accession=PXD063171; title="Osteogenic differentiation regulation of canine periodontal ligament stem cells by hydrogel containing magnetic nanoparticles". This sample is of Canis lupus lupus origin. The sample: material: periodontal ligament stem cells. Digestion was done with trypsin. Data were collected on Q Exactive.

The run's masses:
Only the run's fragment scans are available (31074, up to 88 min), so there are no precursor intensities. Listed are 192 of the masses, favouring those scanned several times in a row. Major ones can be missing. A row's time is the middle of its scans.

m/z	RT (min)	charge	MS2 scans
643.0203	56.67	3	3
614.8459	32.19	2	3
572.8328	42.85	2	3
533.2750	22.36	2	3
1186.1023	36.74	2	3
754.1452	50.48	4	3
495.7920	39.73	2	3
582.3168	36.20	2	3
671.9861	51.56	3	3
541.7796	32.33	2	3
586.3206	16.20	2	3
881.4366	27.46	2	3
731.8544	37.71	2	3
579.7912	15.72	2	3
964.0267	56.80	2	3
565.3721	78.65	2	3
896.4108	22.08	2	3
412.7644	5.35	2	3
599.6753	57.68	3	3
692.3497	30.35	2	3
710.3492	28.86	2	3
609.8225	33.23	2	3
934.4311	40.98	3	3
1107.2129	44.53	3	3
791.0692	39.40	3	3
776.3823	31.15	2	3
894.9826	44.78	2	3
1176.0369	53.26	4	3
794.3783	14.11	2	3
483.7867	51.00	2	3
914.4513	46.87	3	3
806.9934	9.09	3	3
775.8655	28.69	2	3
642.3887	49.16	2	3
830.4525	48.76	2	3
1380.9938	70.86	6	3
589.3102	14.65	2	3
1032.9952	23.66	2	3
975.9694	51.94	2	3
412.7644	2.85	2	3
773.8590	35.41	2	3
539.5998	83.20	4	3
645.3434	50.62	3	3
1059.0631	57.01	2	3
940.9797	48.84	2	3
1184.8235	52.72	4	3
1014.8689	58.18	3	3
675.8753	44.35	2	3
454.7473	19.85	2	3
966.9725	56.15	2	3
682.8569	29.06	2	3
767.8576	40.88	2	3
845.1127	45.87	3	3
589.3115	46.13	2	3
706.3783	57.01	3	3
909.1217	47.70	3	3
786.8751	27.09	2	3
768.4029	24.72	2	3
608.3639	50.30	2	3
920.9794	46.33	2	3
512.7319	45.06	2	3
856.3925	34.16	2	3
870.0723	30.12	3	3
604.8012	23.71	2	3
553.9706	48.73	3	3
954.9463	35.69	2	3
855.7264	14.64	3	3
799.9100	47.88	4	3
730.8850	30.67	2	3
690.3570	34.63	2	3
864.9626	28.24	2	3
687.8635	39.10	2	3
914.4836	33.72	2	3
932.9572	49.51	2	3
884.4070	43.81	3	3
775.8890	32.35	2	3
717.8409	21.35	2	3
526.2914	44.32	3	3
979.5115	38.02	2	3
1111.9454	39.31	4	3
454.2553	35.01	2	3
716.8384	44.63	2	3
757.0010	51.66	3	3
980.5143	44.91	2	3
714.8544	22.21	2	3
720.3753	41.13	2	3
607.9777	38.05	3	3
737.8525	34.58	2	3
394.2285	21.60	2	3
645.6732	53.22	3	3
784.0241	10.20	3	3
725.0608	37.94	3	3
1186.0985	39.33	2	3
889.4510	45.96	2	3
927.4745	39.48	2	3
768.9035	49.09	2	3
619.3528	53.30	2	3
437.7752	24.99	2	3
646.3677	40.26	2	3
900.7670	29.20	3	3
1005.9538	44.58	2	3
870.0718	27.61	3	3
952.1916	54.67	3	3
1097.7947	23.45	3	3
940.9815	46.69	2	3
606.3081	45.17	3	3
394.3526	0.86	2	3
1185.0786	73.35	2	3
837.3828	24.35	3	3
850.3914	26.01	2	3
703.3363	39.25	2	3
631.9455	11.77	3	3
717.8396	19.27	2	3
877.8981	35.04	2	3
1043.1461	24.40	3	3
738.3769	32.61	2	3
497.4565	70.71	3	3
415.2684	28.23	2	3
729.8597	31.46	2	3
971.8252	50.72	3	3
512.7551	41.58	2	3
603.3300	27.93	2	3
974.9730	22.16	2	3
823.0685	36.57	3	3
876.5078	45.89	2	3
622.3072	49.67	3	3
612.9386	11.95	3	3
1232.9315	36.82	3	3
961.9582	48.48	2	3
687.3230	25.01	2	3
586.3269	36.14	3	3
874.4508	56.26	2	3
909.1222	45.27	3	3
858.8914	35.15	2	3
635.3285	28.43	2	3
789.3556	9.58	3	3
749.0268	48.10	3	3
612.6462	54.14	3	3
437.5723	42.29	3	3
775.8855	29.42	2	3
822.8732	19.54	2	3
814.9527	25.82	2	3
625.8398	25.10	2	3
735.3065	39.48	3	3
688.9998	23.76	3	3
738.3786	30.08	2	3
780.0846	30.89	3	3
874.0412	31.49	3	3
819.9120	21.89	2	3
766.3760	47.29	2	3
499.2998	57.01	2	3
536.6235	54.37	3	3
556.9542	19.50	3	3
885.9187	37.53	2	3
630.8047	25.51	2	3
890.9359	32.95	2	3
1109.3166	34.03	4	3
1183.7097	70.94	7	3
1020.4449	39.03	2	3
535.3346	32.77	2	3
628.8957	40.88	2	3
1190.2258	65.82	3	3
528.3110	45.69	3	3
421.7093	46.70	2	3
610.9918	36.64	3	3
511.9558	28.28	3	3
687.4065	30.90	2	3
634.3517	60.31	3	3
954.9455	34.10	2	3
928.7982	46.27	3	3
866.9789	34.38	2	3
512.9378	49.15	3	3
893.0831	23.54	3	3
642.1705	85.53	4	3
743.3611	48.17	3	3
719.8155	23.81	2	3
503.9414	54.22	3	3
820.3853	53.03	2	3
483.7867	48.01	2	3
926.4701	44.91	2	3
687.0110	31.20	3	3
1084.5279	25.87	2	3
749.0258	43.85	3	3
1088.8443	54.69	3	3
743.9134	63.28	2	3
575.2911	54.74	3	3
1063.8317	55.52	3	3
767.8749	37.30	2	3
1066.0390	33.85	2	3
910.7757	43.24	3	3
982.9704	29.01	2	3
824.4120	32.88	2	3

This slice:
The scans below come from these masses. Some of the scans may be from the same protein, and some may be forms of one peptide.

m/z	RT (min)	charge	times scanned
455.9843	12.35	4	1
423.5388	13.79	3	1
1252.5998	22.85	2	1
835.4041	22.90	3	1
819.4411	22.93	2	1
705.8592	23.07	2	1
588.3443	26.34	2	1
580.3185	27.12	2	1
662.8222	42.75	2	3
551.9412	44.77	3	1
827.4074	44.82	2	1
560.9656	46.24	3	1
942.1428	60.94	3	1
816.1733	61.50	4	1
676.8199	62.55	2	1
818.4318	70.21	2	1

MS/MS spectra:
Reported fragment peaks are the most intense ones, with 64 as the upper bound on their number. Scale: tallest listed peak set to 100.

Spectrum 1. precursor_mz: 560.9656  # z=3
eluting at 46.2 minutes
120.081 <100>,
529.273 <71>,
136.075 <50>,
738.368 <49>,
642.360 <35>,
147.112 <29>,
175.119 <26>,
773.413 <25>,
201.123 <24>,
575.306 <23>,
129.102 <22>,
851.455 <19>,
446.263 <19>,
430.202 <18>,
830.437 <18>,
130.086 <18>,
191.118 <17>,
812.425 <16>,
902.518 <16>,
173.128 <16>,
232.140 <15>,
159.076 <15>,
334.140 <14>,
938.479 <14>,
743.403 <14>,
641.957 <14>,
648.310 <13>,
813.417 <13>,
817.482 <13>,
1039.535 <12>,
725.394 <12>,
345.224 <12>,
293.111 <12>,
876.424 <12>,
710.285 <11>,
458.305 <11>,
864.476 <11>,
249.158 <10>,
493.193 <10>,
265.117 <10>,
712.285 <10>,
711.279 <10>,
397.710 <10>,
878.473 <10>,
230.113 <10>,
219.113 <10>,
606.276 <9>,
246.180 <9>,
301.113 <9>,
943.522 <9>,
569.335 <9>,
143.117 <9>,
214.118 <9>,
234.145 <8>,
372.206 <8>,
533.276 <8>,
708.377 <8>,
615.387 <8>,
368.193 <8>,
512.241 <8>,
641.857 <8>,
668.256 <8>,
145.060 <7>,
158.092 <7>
Candidate: (carb)-RTEVLTSLYEEAVK
Confidence: moderate
Next best: nothing close
Source protein: Alpha-2-macroglobulin (A2M, Q7SIH1, Bos taurus), a common contaminant, if the peptide is right
Peaks accounted for:
- b4, 529.273
- imm Y, 136.075
- y6, 738.368
- b5, 642.360
- y1, 147.112
- int(SL), 201.123
- y5, 575.306
- y1-H2O, 129.102
- y7, 851.455
- y4, 446.263
- b3, 430.202
- b7, 830.437
- y1-NH3, 130.086
- b7-H2O, 812.425
- int(SL-CO), 173.128
- y8, 938.479
- b6, 743.403
- b7-NH3, 813.417
- y9, 1039.535
- b6-H2O, 725.394
- int(YE), 293.111
- int(YEEA), 493.193
- int(YE-CO), 265.117
- y2, 246.180
- b8, 943.522
- b6 2+, 372.206
- b4-NH3, 512.241

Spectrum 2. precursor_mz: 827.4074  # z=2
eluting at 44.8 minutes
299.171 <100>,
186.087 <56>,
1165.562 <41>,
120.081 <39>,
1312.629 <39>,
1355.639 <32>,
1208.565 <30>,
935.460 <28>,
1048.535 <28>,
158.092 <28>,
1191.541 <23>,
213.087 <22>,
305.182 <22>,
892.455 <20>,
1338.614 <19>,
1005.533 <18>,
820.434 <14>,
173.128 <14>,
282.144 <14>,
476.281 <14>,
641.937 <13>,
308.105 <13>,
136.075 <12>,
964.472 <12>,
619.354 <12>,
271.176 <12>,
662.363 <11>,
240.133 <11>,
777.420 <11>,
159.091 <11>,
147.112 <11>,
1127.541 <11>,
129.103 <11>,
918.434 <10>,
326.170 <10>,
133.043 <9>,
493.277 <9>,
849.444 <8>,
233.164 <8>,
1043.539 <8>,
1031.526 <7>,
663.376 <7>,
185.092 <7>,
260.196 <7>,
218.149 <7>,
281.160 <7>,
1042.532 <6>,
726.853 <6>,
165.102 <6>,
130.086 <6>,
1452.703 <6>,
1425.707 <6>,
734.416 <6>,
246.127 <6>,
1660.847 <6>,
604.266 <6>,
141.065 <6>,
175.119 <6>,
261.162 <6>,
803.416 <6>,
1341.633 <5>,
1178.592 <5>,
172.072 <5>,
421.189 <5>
Candidate: NALFC(cam)LDSAWK(carb)SAK
Confidence: high
Next best: nothing close
Source protein: Alpha-2-macroglobulin (A2M, Q7SIH1, Bos taurus), a common contaminant
Peaks accounted for:
- b3, 299.171
- b2, 186.087
- imm F, 120.081
- y11, 1355.639
- y10, 1208.565
- y8, 935.460
- y9, 1048.535
- a2, 158.092
- y10-NH3, 1191.541
- y3, 305.182
- y11-NH3, 1338.614
- y7, 820.434
- b3-NH3, 282.144
- y4, 476.281
- int(FC(cam)), 308.105
- a3, 271.176
- y5, 662.363
- imm W, 159.091
- y1, 147.112
- y1-H2O, 129.103
- y8-NH3, 918.434
- imm C(cam), 133.043
- int(LF-CO), 233.164
- y9-NH3, 1031.526
- y2, 218.149
- b3-H2O, 281.160
- y1-NH3, 130.086
- int(LF), 261.162
- y7-NH3, 803.416
- int(LFC(cam)), 421.189

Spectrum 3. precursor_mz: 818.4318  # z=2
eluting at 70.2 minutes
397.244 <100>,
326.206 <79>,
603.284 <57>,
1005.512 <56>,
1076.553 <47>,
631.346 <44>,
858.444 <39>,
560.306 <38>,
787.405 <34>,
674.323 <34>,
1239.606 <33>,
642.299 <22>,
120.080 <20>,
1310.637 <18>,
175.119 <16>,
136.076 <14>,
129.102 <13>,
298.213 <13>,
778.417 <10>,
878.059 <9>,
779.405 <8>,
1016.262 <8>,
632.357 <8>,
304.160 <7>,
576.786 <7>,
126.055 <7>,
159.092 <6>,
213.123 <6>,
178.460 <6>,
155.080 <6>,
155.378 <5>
Candidate: (fo)-ALLAYAFALAGNQER
Confidence: high
Next best: nothing close
Source protein: Alpha-2-macroglobulin (A2M, Q7SIH1, Bos taurus), a common contaminant
Peaks accounted for:
- b4, 397.244
- b3, 326.206
- y5, 603.284
- y9, 1005.512
- y10, 1076.553
- b6, 631.346
- y8, 858.444
- b5, 560.306
- y7, 787.405
- y6, 674.323
- y11, 1239.606
- imm F, 120.080
- y12, 1310.637
- y1, 175.119
- imm Y, 136.076
- a3, 298.213
- b7, 778.417
- y2, 304.160
- b2, 213.123

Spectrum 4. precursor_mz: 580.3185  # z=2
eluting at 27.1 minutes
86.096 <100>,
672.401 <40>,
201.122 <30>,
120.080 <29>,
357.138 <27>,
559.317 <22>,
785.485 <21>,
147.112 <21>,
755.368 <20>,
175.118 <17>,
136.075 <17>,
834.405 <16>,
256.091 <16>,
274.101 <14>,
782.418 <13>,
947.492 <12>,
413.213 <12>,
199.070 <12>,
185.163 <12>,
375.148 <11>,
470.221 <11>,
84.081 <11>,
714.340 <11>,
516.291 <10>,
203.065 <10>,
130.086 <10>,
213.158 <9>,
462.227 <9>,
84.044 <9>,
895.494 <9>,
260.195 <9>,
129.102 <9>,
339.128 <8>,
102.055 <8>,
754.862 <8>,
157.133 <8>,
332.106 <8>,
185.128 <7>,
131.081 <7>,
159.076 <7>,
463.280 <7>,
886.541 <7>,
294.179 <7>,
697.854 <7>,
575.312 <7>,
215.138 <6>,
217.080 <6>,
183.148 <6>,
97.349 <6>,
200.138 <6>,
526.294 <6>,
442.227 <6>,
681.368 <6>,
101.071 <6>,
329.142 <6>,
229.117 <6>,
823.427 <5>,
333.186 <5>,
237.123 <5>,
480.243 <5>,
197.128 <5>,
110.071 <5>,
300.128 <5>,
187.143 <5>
Candidate: (fo)-STGTLLNNAIK
Confidence: high
Next best: nothing close
Source protein: Alpha-2-macroglobulin (A2M, Q7SIH1, Bos taurus), a common contaminant
Peaks accounted for:
- imm L/I, 86.096
- y6, 672.401
- b4-H2O, 357.138
- y5, 559.317
- y7, 785.485
- y1, 147.112
- b3-H2O, 256.091
- b3, 274.101
- int(LNNA), 413.213
- b2-H2O, 199.070
- b4, 375.148
- b5-H2O, 470.221
- imm K-NH3, 84.081
- y1-NH3, 130.086
- y2, 260.195
- y1-H2O, 129.102
- int(AI-CO), 157.133
- int(AI), 185.128
- int(TG-CO), 131.081
- int(TG), 159.076
- y9-H2O 2+, 463.280
- y8, 886.541
- int(TL), 215.138
- b2, 217.080
- int(TL-H2O), 197.128
- int(NNA), 300.128
- int(TL-CO), 187.143

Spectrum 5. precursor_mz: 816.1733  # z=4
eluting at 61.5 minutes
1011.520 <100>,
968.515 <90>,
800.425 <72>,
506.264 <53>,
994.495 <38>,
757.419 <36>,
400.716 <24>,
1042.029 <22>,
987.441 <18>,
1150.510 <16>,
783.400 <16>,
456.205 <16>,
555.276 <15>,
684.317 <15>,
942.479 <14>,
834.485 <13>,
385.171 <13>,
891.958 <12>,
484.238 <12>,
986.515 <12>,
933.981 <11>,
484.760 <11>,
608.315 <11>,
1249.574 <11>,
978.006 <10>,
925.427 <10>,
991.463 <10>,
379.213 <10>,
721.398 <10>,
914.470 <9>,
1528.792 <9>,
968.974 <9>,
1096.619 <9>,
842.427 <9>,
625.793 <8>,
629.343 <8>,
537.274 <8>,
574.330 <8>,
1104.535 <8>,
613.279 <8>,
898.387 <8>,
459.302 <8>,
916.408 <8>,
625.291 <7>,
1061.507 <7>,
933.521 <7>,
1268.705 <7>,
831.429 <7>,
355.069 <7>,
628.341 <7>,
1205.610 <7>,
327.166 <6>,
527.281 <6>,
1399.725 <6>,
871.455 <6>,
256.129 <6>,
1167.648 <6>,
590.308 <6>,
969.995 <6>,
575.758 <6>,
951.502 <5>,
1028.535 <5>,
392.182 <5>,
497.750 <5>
Candidate: APSAEVEMTAYVILAHVTAQPAPNPEDLK(carb)R
Confidence: high
Next best: nothing close
Source protein: Alpha-2-macroglobulin (A2M, Q7SIH1, Bos taurus), a common contaminant
Peaks accounted for:
- y8, 1011.520
- y6, 800.425
- y8 2+, 506.264
- y8-NH3, 994.495
- y6 2+, 400.716
- b20 2+, 1042.029
- b10, 987.441
- b11, 1150.510
- y6-NH3, 783.400
- b5, 456.205
- b6, 555.276
- b7, 684.317
- b18 2+, 942.479
- int(PSAE), 385.171
- b17 2+, 891.958
- int(PSAEV), 484.238
- b12, 1249.574
- b19 2+, 978.006
- y7, 914.470
- b16 2+, 842.427
- y4, 574.330
- int(PSAEVE), 613.279
- y3, 459.302
- b9, 916.408
- b4, 327.166
- a6, 527.281
- b3, 256.129
- y10 2+, 590.308
- y8-NH3 2+, 497.750

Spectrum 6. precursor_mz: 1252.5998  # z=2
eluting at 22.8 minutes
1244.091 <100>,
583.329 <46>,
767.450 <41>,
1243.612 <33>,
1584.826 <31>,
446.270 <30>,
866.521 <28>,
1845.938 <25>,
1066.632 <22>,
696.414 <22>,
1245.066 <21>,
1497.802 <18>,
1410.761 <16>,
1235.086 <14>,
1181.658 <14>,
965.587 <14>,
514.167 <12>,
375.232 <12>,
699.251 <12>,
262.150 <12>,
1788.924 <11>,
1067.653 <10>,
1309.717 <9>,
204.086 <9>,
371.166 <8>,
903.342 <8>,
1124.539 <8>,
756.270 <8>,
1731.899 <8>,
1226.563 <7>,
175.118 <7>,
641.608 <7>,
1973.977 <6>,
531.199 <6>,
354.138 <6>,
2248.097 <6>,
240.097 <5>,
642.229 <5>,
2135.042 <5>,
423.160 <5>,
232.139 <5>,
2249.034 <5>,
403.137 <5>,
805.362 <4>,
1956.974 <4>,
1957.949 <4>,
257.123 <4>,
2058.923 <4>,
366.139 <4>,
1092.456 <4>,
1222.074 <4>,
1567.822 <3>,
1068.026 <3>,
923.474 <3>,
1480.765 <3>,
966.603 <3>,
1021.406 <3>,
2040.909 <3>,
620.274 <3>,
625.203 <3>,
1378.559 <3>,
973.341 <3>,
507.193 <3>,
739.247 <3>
Candidate: QQNC(cam)QGGFSSTQDTVVALHALSR
Confidence: very high
Next best: nothing close
Source protein: Alpha-2-macroglobulin (A2M, Q7SIH1, Bos taurus), a common contaminant
Peaks accounted for:
- precursor-NH3 2+, 1244.091
- y5, 583.329
- y7, 767.450
- y15, 1584.826
- y4, 446.270
- y8, 866.521
- y18, 1845.938
- y10, 1066.632
- y6, 696.414
- y14, 1497.802
- y13, 1410.761
- y11, 1181.658
- y9, 965.587
- b4-NH3, 514.167
- y3, 375.232
- b6-NH3, 699.251
- y2, 262.150
- y17, 1788.924
- y12, 1309.717
- b3, 371.166
- b8-NH3, 903.342
- y21 2+, 1124.539
- b7-NH3, 756.270
- y16, 1731.899
- y1, 175.118
- b4, 531.199
- b3-NH3, 354.138
- b2-NH3, 240.097
- b5-NH3, 642.229
- int(QNC(cam)), 403.137
- y19-NH3, 1956.974
- b2, 257.123
- b19, 2058.923
- y18 2+, 923.474
- y14-NH3, 1480.765
- b19-H2O, 2040.909

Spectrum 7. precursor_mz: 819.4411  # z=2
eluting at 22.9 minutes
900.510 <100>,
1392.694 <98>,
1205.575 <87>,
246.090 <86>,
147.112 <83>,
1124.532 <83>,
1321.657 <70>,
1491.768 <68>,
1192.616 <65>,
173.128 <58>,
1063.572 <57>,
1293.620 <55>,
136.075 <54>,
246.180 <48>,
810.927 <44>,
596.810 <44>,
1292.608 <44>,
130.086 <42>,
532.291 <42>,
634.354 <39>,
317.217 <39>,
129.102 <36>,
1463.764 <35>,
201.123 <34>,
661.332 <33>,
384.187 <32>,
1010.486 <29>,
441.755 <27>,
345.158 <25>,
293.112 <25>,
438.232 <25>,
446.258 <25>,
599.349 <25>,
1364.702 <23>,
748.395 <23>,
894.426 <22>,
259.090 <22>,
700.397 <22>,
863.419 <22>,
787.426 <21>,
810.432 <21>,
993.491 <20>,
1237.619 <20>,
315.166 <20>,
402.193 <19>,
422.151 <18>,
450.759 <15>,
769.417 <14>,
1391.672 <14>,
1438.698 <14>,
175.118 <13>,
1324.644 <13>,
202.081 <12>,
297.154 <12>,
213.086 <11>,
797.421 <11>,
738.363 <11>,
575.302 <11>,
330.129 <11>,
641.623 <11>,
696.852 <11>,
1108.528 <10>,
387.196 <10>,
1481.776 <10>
Candidate: RTEVLTSLYEEAVK
Confidence: very high
Next best: nothing close
Source protein: Alpha-2-macroglobulin (A2M, Q7SIH1, Bos taurus), a common contaminant
Peaks accounted for:
- b8, 900.510
- b12, 1392.694
- y1, 147.112
- b11, 1321.657
- b13, 1491.768
- b10, 1192.616
- b9, 1063.572
- imm Y, 136.075
- y2, 246.180
- precursor-NH3 2+, 810.927
- b10 2+, 596.810
- y1-NH3, 130.086
- b9 2+, 532.291
- y3, 317.217
- y1-H2O, 129.102
- y13-H2O, 1463.764
- b11 2+, 661.332
- b8-H2O 2+, 441.755
- int(YE), 293.112
- y4, 446.258
- b5, 599.349
- a12, 1364.702
- int(EE), 259.090
- b6, 700.397
- b7, 787.426
- precursor-H2O 2+, 810.432
- int(YEE), 422.151
- b8 2+, 450.759
- b7-H2O, 769.417
- y6, 738.363
- y5, 575.302
- int(EEA), 330.129
- b12 2+, 696.852
- b3, 387.196
- y13, 1481.776
Probable second peptide in the scan: SINSINFDNPVYQK (2+, m/z 819.91): b2 201.123, b3 315.166, b4 402.193, y3 438.232, y5 634.354, y6 748.395, y7 863.419, y8 1010.486, y9 1124.532, y10 1237.619, y11 1324.644, y12 1438.698

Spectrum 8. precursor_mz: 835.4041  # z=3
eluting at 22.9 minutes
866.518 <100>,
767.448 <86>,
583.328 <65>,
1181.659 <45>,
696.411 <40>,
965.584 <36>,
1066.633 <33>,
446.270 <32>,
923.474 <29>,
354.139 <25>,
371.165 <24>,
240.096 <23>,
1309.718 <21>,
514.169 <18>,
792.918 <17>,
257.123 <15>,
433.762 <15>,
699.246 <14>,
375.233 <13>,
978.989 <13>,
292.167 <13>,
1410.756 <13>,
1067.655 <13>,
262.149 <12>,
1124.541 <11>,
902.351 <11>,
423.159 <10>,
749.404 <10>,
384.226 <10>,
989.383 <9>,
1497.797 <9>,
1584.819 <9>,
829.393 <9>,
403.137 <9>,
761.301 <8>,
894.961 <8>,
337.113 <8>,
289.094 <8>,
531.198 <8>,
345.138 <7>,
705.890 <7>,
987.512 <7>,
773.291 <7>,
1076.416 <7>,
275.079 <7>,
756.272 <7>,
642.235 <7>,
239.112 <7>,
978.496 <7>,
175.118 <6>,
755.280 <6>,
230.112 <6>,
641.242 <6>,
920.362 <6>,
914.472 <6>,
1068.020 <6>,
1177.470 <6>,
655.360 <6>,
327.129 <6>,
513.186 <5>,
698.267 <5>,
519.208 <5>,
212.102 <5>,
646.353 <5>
The same neutral mass as scan 6, in a different charge state and at about the same time. Shared peaks include scan 6's y10, y11, y12, y13, y14, y15, y18 2+ and y21 2+.
Candidate: QQNC(cam)QGGFSSTQDTVVALHALSR
Confidence: very high
Next best: nothing close
Source protein: Alpha-2-macroglobulin (A2M, Q7SIH1, Bos taurus), a common contaminant
Peaks accounted for:
- y8, 866.518
- y7, 767.448
- y5, 583.328
- y11, 1181.659
- y6, 696.411
- y9, 965.584
- y10, 1066.633
- y4, 446.270
- y18 2+, 923.474
- b3-NH3, 354.139
- b3, 371.165
- b2-NH3, 240.096
- y12, 1309.718
- b4-NH3, 514.169
- y15 2+, 792.918
- b2, 257.123
- y8 2+, 433.762
- b6-NH3, 699.246
- y3, 375.233
- y19-NH3 2+, 978.989
- y5 2+, 292.167
- y13, 1410.756
- y2, 262.149
- y21 2+, 1124.541
- b8-H2O, 902.351
- y14 2+, 749.404
- y7 2+, 384.226
- b9-H2O, 989.383
- y14, 1497.797
- y15, 1584.819
- precursor-H2O 3+, 829.393
- int(QNC(cam)), 403.137
- y17 2+, 894.961
- int(C(cam)Q), 289.094
- b4, 531.198
- int(TQD), 345.138
- y13 2+, 705.890
- b7, 773.291
- b10-H2O, 1076.416
- int(NC(cam)), 275.079
- b7-NH3, 756.272
- b2-H2O, 239.112
- y19-H2O 2+, 978.496
- y1, 175.118
- b7-H2O, 755.280
- int(TQ), 230.112
- b5-H2O, 641.242
- b8, 920.362
- y18-H2O 2+, 914.472
- b11-H2O, 1177.470
- y12 2+, 655.360
- int(TQD-H2O), 327.129
- b4-H2O, 513.186
- b6-H2O, 698.267
- int(TQ-H2O), 212.102
- y12-H2O 2+, 646.353

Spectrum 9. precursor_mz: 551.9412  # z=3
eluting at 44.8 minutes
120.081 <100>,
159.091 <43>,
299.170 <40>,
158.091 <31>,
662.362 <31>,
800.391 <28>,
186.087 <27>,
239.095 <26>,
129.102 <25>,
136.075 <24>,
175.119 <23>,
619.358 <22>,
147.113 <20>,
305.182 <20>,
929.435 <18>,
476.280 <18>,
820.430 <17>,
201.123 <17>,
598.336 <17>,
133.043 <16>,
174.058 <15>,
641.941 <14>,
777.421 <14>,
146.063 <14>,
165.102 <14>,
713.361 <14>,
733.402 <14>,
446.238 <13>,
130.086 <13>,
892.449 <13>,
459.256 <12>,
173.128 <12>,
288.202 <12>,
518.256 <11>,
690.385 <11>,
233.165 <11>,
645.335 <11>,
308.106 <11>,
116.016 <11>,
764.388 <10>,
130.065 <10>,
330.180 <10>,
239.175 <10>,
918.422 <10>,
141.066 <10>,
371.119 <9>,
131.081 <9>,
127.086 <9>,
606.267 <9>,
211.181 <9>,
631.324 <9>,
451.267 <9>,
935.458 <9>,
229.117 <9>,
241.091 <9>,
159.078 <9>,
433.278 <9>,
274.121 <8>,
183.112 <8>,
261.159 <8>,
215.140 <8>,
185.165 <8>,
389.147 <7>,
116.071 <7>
The same neutral mass as scan 2, at another charge and at about the same time. Shared peaks include scan 2's b2, b3, y1, y3, y4, y5, y7 and y8.
Candidate: NALFC(cam)LDSAWK(carb)SAK
Confidence: high
Next best: nothing close
Source protein: Alpha-2-macroglobulin (A2M, Q7SIH1, Bos taurus), a common contaminant
Peaks accounted for:
- imm F, 120.081
- imm W, 159.091
- b3, 299.170
- a2, 158.091
- y5, 662.362
- b2, 186.087
- y1-H2O, 129.102
- y1, 147.113
- y3, 305.182
- y4, 476.280
- y7, 820.430
- y2-NH3, 201.123
- imm C(cam), 133.043
- y6, 733.402
- b4, 446.238
- y1-NH3, 130.086
- y4-NH3, 459.256
- int(LF-CO), 233.165
- y5-NH3, 645.335
- int(FC(cam)), 308.106
- int(K(carb)SA), 330.180
- y8-NH3, 918.422
- int(SA-H2O), 141.066
- int(SA-CO), 131.081
- b5, 606.267
- y8, 935.458
- int(LD), 229.117
- int(SA), 159.078
- int(C(cam)L), 274.121
- int(LF), 261.159
- int(C(cam)LD), 389.147

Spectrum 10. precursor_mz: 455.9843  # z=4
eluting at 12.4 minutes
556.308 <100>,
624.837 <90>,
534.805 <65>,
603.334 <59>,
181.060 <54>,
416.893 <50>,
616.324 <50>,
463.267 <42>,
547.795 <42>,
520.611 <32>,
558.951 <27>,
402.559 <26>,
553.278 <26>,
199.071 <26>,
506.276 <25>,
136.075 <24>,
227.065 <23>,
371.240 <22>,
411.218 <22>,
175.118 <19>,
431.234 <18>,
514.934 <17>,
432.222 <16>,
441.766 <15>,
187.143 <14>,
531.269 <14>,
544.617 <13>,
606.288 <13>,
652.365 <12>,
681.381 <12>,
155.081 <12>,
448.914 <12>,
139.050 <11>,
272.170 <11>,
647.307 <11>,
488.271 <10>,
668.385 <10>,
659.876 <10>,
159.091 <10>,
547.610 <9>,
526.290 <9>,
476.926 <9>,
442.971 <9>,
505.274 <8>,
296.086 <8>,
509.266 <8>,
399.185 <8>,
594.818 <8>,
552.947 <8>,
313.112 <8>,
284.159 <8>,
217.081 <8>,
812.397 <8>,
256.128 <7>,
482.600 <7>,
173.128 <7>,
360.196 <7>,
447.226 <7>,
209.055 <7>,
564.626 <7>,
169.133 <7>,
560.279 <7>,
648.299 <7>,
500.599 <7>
Candidate: EDNTIHWTRPQK(carb)PR
Confidence: high
Next best: nothing close
Source protein: Alpha-2-macroglobulin (A2M, Q7SIH1, Bos taurus), a common contaminant
Peaks accounted for:
- y8 2+, 556.308
- y9 2+, 624.837
- y9 3+, 416.893
- y9-NH3 2+, 616.324
- y7 2+, 463.267
- y8-NH3 2+, 547.795
- b2-H2O, 227.065
- y1, 175.118
- y10 2+, 681.381
- y2, 272.170
- y11 3+, 488.271
- y5, 668.385
- imm W, 159.091
- y12 3+, 526.290
- a2, 217.081
- y13 3+, 564.626

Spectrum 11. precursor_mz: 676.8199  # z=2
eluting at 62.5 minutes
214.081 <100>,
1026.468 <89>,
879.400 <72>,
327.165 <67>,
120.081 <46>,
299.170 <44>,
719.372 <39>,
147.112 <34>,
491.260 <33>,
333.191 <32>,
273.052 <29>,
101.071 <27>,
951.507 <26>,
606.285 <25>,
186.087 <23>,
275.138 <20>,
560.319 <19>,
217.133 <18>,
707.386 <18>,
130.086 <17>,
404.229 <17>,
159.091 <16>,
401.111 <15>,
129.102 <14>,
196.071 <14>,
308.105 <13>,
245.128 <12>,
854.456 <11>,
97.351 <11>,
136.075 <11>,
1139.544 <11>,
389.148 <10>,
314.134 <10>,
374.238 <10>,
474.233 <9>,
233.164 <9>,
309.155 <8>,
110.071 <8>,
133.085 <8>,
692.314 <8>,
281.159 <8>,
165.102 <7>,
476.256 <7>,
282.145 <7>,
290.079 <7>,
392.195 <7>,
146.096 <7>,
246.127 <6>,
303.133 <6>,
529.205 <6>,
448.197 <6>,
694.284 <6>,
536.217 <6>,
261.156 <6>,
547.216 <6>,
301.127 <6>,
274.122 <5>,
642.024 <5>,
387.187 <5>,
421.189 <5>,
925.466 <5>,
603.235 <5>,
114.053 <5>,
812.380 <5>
Candidate: (fo)-NALFC(cam)LDSAWK
Confidence: high
Next best: nothing close
Source protein: Alpha-2-macroglobulin (A2M, Q7SIH1, Bos taurus), a common contaminant
Peaks accounted for:
- b2, 214.081
- y8, 1026.468
- y7, 879.400
- b3, 327.165
- imm F, 120.081
- a3, 299.170
- y6, 719.372
- y1, 147.112
- y4, 491.260
- y2, 333.191
- y5, 606.285
- a2, 186.087
- y1-NH3, 130.086
- y3, 404.229
- imm W, 159.091
- y1-H2O, 129.102
- b2-H2O, 196.071
- int(FC(cam)), 308.105
- y9, 1139.544
- int(C(cam)LD), 389.148
- b4, 474.233
- b3-H2O, 309.155
- int(C(cam)L-CO), 246.127
- int(FC(cam)LD), 536.217
- int(C(cam)L), 274.122
- int(LDSA), 387.187
- int(LFC(cam)), 421.189

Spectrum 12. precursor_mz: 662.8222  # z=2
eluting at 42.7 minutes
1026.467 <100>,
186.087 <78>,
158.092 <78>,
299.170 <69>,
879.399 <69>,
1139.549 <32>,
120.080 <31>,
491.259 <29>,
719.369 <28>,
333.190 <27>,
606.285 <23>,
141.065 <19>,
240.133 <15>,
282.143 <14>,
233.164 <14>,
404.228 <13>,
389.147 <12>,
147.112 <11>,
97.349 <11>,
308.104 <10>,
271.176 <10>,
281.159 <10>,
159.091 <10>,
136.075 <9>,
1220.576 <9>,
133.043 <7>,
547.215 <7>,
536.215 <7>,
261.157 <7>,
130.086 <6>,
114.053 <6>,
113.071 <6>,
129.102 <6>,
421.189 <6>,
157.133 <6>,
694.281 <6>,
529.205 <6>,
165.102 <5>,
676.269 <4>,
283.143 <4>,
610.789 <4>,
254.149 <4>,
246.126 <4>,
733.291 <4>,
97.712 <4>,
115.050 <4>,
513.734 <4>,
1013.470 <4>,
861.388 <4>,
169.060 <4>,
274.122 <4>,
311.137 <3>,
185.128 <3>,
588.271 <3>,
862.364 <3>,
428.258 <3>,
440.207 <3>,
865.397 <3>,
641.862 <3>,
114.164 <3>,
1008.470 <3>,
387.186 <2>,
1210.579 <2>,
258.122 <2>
Compared with scan 11, the neutral mass is about 28.00 Da lighter. The peaks in common include scan 11's y2, y3, y4, y5, y6, y7, y8 and y9. Moved by the same mass: scan 11's b2 to 186.087, b3 to 299.170.
Candidate: NALFC(cam)LDSAWK
Confidence: very high
Next best: nothing close
Source protein: Alpha-2-macroglobulin (A2M, Q7SIH1, Bos taurus), a common contaminant
Peaks accounted for:
- y8, 1026.467
- b2, 186.087
- a2, 158.092
- b3, 299.170
- y7, 879.399
- y9, 1139.549
- imm F, 120.080
- y4, 491.259
- y6, 719.369
- y2, 333.190
- y5, 606.285
- b3-NH3, 282.143
- int(LF-CO), 233.164
- y3, 404.228
- int(C(cam)LD), 389.147
- y1, 147.112
- int(FC(cam)), 308.104
- a3, 271.176
- b3-H2O, 281.159
- imm W, 159.091
- imm C(cam), 133.043
- int(FC(cam)LD), 536.215
- int(LF), 261.157
- y1-NH3, 130.086
- y1-H2O, 129.102
- int(LFC(cam)), 421.189
- int(AL-CO), 157.133
- int(C(cam)L-CO), 246.126
- y8 2+, 513.734
- y7-H2O, 861.388
- b2-NH3, 169.060
- int(C(cam)L), 274.122
- int(AL), 185.128
- y7 2+, 440.207
- int(LDSA), 387.186
- y10, 1210.579
- int(AW), 258.122

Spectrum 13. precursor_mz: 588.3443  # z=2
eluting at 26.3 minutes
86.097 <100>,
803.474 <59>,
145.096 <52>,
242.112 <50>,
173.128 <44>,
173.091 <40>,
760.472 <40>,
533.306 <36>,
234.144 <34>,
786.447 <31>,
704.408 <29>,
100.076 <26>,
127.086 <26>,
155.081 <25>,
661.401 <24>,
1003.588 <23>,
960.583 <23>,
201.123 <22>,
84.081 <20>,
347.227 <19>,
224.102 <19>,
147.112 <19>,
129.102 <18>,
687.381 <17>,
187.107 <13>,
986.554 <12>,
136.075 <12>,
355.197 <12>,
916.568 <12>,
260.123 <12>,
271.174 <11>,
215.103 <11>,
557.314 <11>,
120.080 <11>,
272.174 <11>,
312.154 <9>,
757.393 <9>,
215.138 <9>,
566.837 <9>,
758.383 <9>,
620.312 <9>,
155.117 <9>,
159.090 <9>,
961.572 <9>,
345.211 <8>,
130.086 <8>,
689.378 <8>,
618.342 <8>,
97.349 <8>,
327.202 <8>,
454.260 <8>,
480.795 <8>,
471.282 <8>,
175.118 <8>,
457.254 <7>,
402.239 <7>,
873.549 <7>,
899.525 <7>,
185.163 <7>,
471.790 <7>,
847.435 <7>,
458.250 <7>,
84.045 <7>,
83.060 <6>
Candidate: ATSIVK(carb)WISK
Confidence: high
Next best: nothing close
Source protein: Alpha-2-macroglobulin (A2M, Q7SIH1, Bos taurus), a common contaminant
Peaks accounted for:
- imm L/I, 86.097
- y6, 803.474
- a2, 145.096
- b3-H2O, 242.112
- int(SI-CO), 173.128
- b2, 173.091
- y4, 533.306
- y2, 234.144
- y6-NH3, 786.447
- y5, 704.408
- b2-H2O, 155.081
- y8, 1003.588
- int(SI), 201.123
- imm K-NH3, 84.081
- y3, 347.227
- y1, 147.112
- y1-H2O, 129.102
- y5-NH3, 687.381
- y8-NH3, 986.554
- b4-H2O, 355.197
- b3, 260.123
- int(VK(carb)), 271.174
- imm W, 159.090
- y1-NH3, 130.086
- b5-H2O, 454.260
- int(VK(carb)W), 457.254
- y6 2+, 402.239
- y7-NH3, 899.525

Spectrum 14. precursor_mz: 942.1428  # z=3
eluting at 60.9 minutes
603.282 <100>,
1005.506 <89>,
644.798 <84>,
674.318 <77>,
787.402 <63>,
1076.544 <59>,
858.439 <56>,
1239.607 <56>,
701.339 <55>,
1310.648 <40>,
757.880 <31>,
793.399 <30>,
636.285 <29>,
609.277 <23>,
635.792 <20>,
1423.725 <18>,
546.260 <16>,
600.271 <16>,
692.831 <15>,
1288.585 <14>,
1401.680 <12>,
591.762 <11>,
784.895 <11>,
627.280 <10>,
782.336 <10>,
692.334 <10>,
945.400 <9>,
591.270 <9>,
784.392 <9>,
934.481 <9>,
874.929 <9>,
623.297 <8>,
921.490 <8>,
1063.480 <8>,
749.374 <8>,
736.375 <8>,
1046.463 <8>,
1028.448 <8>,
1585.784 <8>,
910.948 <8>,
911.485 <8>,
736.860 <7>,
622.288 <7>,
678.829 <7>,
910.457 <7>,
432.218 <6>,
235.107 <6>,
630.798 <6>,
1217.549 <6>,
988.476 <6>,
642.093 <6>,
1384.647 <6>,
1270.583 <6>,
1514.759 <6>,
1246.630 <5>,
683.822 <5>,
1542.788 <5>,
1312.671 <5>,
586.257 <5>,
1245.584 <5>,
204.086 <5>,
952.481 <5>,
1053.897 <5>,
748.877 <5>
Against scan 3, the neutral mass is about 1188.56 Da heavier. Shared peaks include that scan's y5, y6, y7, y8, y9, y10, y11 and y12. Shifted by that mass: scan 3's b2 to 1401.680 (b13 here), b3 to 1514.759 (b14 here), b4 to 1585.784 (b15 here).
Candidate: EGSQGSHVYTK(carb)ALLAYAFALAGNQER
Confidence: high
Next best: nothing close
Source protein: Alpha-2-macroglobulin (A2M, Q7SIH1, Bos taurus), a common contaminant
Peaks accounted for:
- y5, 603.282
- y9, 1005.506
- b12 2+, 644.798
- y6, 674.318
- y7, 787.402
- y10, 1076.544
- y8, 858.439
- y11, 1239.607
- b13 2+, 701.339
- y12, 1310.648
- b14 2+, 757.880
- b15 2+, 793.399
- b12-NH3 2+, 636.285
- b11 2+, 609.277
- b12-H2O 2+, 635.792
- y13, 1423.725
- y4, 546.260
- b11-H2O 2+, 600.271
- b13-NH3 2+, 692.831
- b12, 1288.585
- b13, 1401.680
- b15-H2O 2+ M+1, 784.895
- b8, 782.336
- b13-H2O 2+, 692.334
- b9, 945.400
- b15-H2O 2+, 784.392
- b16 2+, 874.929
- b14-NH3 2+, 749.374
- b10-H2O, 1028.448
- b15, 1585.784
- b17 2+, 910.457
- y3, 432.218
- int(AY), 235.107
- b11, 1217.549
- y9-NH3, 988.476
- b13-NH3, 1384.647
- b12-H2O, 1270.583
- b14, 1514.759
- y5-NH3, 586.257
- b14-H2O 2+, 748.877

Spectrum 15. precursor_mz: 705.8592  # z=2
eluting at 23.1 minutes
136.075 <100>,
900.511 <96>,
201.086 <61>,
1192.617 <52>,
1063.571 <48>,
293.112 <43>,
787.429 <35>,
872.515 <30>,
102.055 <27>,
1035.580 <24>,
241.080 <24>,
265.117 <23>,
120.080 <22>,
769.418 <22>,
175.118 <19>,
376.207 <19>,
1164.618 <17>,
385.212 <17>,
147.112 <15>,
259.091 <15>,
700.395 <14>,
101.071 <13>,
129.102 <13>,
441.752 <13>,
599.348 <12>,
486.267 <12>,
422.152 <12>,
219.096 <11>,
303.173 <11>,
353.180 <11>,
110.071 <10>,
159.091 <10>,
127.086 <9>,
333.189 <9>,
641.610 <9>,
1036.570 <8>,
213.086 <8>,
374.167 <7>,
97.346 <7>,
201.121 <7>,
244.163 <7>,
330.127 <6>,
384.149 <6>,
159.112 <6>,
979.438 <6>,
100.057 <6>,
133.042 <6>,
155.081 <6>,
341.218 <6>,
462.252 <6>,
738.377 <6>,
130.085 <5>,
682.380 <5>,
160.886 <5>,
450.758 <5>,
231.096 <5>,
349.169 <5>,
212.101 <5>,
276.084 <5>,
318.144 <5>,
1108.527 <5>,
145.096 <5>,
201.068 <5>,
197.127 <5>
Against scan 7, this peptide measures about 227.16 Da lighter. Shared peaks include that scan's b5, b6, b7, b8, b8 2+, b9 and b10. Moved by the same mass: that scan's y4 to 219.096 (y2 here).
Candidate: RTEVLTSLYEEA
Confidence: very high
Next best: nothing close
Source protein: Alpha-2-macroglobulin (A2M, Q7SIH1, Bos taurus), a common contaminant
Peaks accounted for:
- imm Y, 136.075
- b8, 900.511
- y2-H2O, 201.086
- b10, 1192.617
- b9, 1063.571
- int(YE), 293.112
- b7, 787.429
- a8, 872.515
- imm E, 102.055
- a9, 1035.580
- int(EE-H2O), 241.080
- int(YE-CO), 265.117
- b7-H2O, 769.418
- a10, 1164.618
- b7-H2O 2+, 385.212
- int(EE), 259.091
- b6, 700.395
- b8-H2O 2+, 441.752
- b5, 599.348
- b4, 486.267
- int(YEE), 422.152
- y2, 219.096
- int(TE-H2O), 213.086
- int(SL), 201.121
- y3-H2O, 330.127
- b6-H2O, 682.380
- b8 2+, 450.758
- int(TE), 231.096

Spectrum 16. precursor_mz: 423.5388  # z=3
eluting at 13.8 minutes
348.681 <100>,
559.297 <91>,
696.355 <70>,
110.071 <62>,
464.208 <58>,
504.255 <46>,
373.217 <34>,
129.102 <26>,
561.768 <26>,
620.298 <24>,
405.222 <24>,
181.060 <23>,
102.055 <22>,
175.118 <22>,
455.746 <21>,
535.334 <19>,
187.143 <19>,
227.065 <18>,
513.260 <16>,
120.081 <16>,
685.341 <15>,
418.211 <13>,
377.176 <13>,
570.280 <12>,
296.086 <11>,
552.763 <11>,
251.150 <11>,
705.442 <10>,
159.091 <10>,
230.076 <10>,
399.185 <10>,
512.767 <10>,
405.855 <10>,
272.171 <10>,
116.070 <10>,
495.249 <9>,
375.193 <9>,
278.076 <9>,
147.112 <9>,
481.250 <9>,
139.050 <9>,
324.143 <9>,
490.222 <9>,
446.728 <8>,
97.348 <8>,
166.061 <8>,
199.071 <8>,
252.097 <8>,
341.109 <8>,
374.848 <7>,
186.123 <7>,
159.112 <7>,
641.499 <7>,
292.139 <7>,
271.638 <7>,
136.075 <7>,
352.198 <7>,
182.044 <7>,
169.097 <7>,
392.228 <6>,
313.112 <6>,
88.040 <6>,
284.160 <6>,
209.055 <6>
Relative to scan 10, the neutral mass is about 552.31 Da lighter. Moved by the same mass, divided by the ion's charge: scan 10's y5 to 116.070 (y1 here), y9 2+ to 348.681 (y5 2+ here), y10 2+ to 405.222 (y6 2+ here).
Candidate: EDNTIHWTRP
Confidence: very high
Next best: nothing close
Source protein: Alpha-2-macroglobulin (A2M, Q7SIH1, Bos taurus), a common contaminant
Peaks accounted for:
- y5 2+, 348.681
- y4, 559.297
- y5, 696.355
- imm H, 110.071
- y8-NH3 2+, 504.255
- y3, 373.217
- y9-NH3 2+, 561.768
- y6 2+, 405.222
- a1, 102.055
- y7 2+, 455.746
- b2-H2O, 227.065
- y9 2+, 570.280
- int(IH), 251.150
- imm W, 159.091
- int(DN), 230.076
- y8 2+, 512.767
- y2, 272.171
- y1, 116.070
- int(HW), 324.143
- b3-H2O, 341.109
- y4-NH3 2+, 271.638
- int(TIH), 352.198
- imm D, 88.040

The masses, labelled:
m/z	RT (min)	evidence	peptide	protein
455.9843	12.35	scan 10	EDNTIHWTRPQK(carb)PR	A2M of Bos taurus, a contaminant
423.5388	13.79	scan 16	EDNTIHWTRP	A2M of Bos taurus, a contaminant
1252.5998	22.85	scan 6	QQNC(cam)QGGFSSTQDTVVALHALSR	A2M of Bos taurus, a contaminant
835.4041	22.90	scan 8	QQNC(cam)QGGFSSTQDTVVALHALSR	A2M of Bos taurus, a contaminant
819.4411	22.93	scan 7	RTEVLTSLYEEAVK	A2M of Bos taurus, a contaminant
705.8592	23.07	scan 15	RTEVLTSLYEEA	A2M of Bos taurus, a contaminant
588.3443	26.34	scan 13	ATSIVK(carb)WISK	A2M of Bos taurus, a contaminant
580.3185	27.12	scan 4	(fo)-STGTLLNNAIK	A2M of Bos taurus, a contaminant
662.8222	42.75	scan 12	NALFC(cam)LDSAWK	A2M of Bos taurus, a contaminant
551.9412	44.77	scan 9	NALFC(cam)LDSAWK(carb)SAK	A2M of Bos taurus, a contaminant
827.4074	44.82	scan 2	NALFC(cam)LDSAWK(carb)SAK	A2M of Bos taurus, a contaminant
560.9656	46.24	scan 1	(carb)-RTEVLTSLYEEAVK (uncertain)	A2M of Bos taurus, a contaminant, if the peptide is right
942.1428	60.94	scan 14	EGSQGSHVYTK(carb)ALLAYAFALAGNQER	A2M of Bos taurus, a contaminant
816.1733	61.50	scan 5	APSAEVEMTAYVILAHVTAQPAPNPEDLK(carb)R	A2M of Bos taurus, a contaminant
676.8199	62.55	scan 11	(fo)-NALFC(cam)LDSAWK	A2M of Bos taurus, a contaminant
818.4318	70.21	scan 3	(fo)-ALLAYAFALAGNQER	A2M of Bos taurus, a contaminant

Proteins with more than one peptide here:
- Scans 2, 3, 4, 5, 6, 7, 8, 9, 10, 11, 12, 13, 14, 15 and 16: 12 peptides of Alpha-2-macroglobulin (A2M, Q7SIH1, Bos taurus), a common contaminant. These scans cover residues 1119-1129, 1160-1227 and 1238-1300 of its 1510 residues. Scan 1 may belong here too.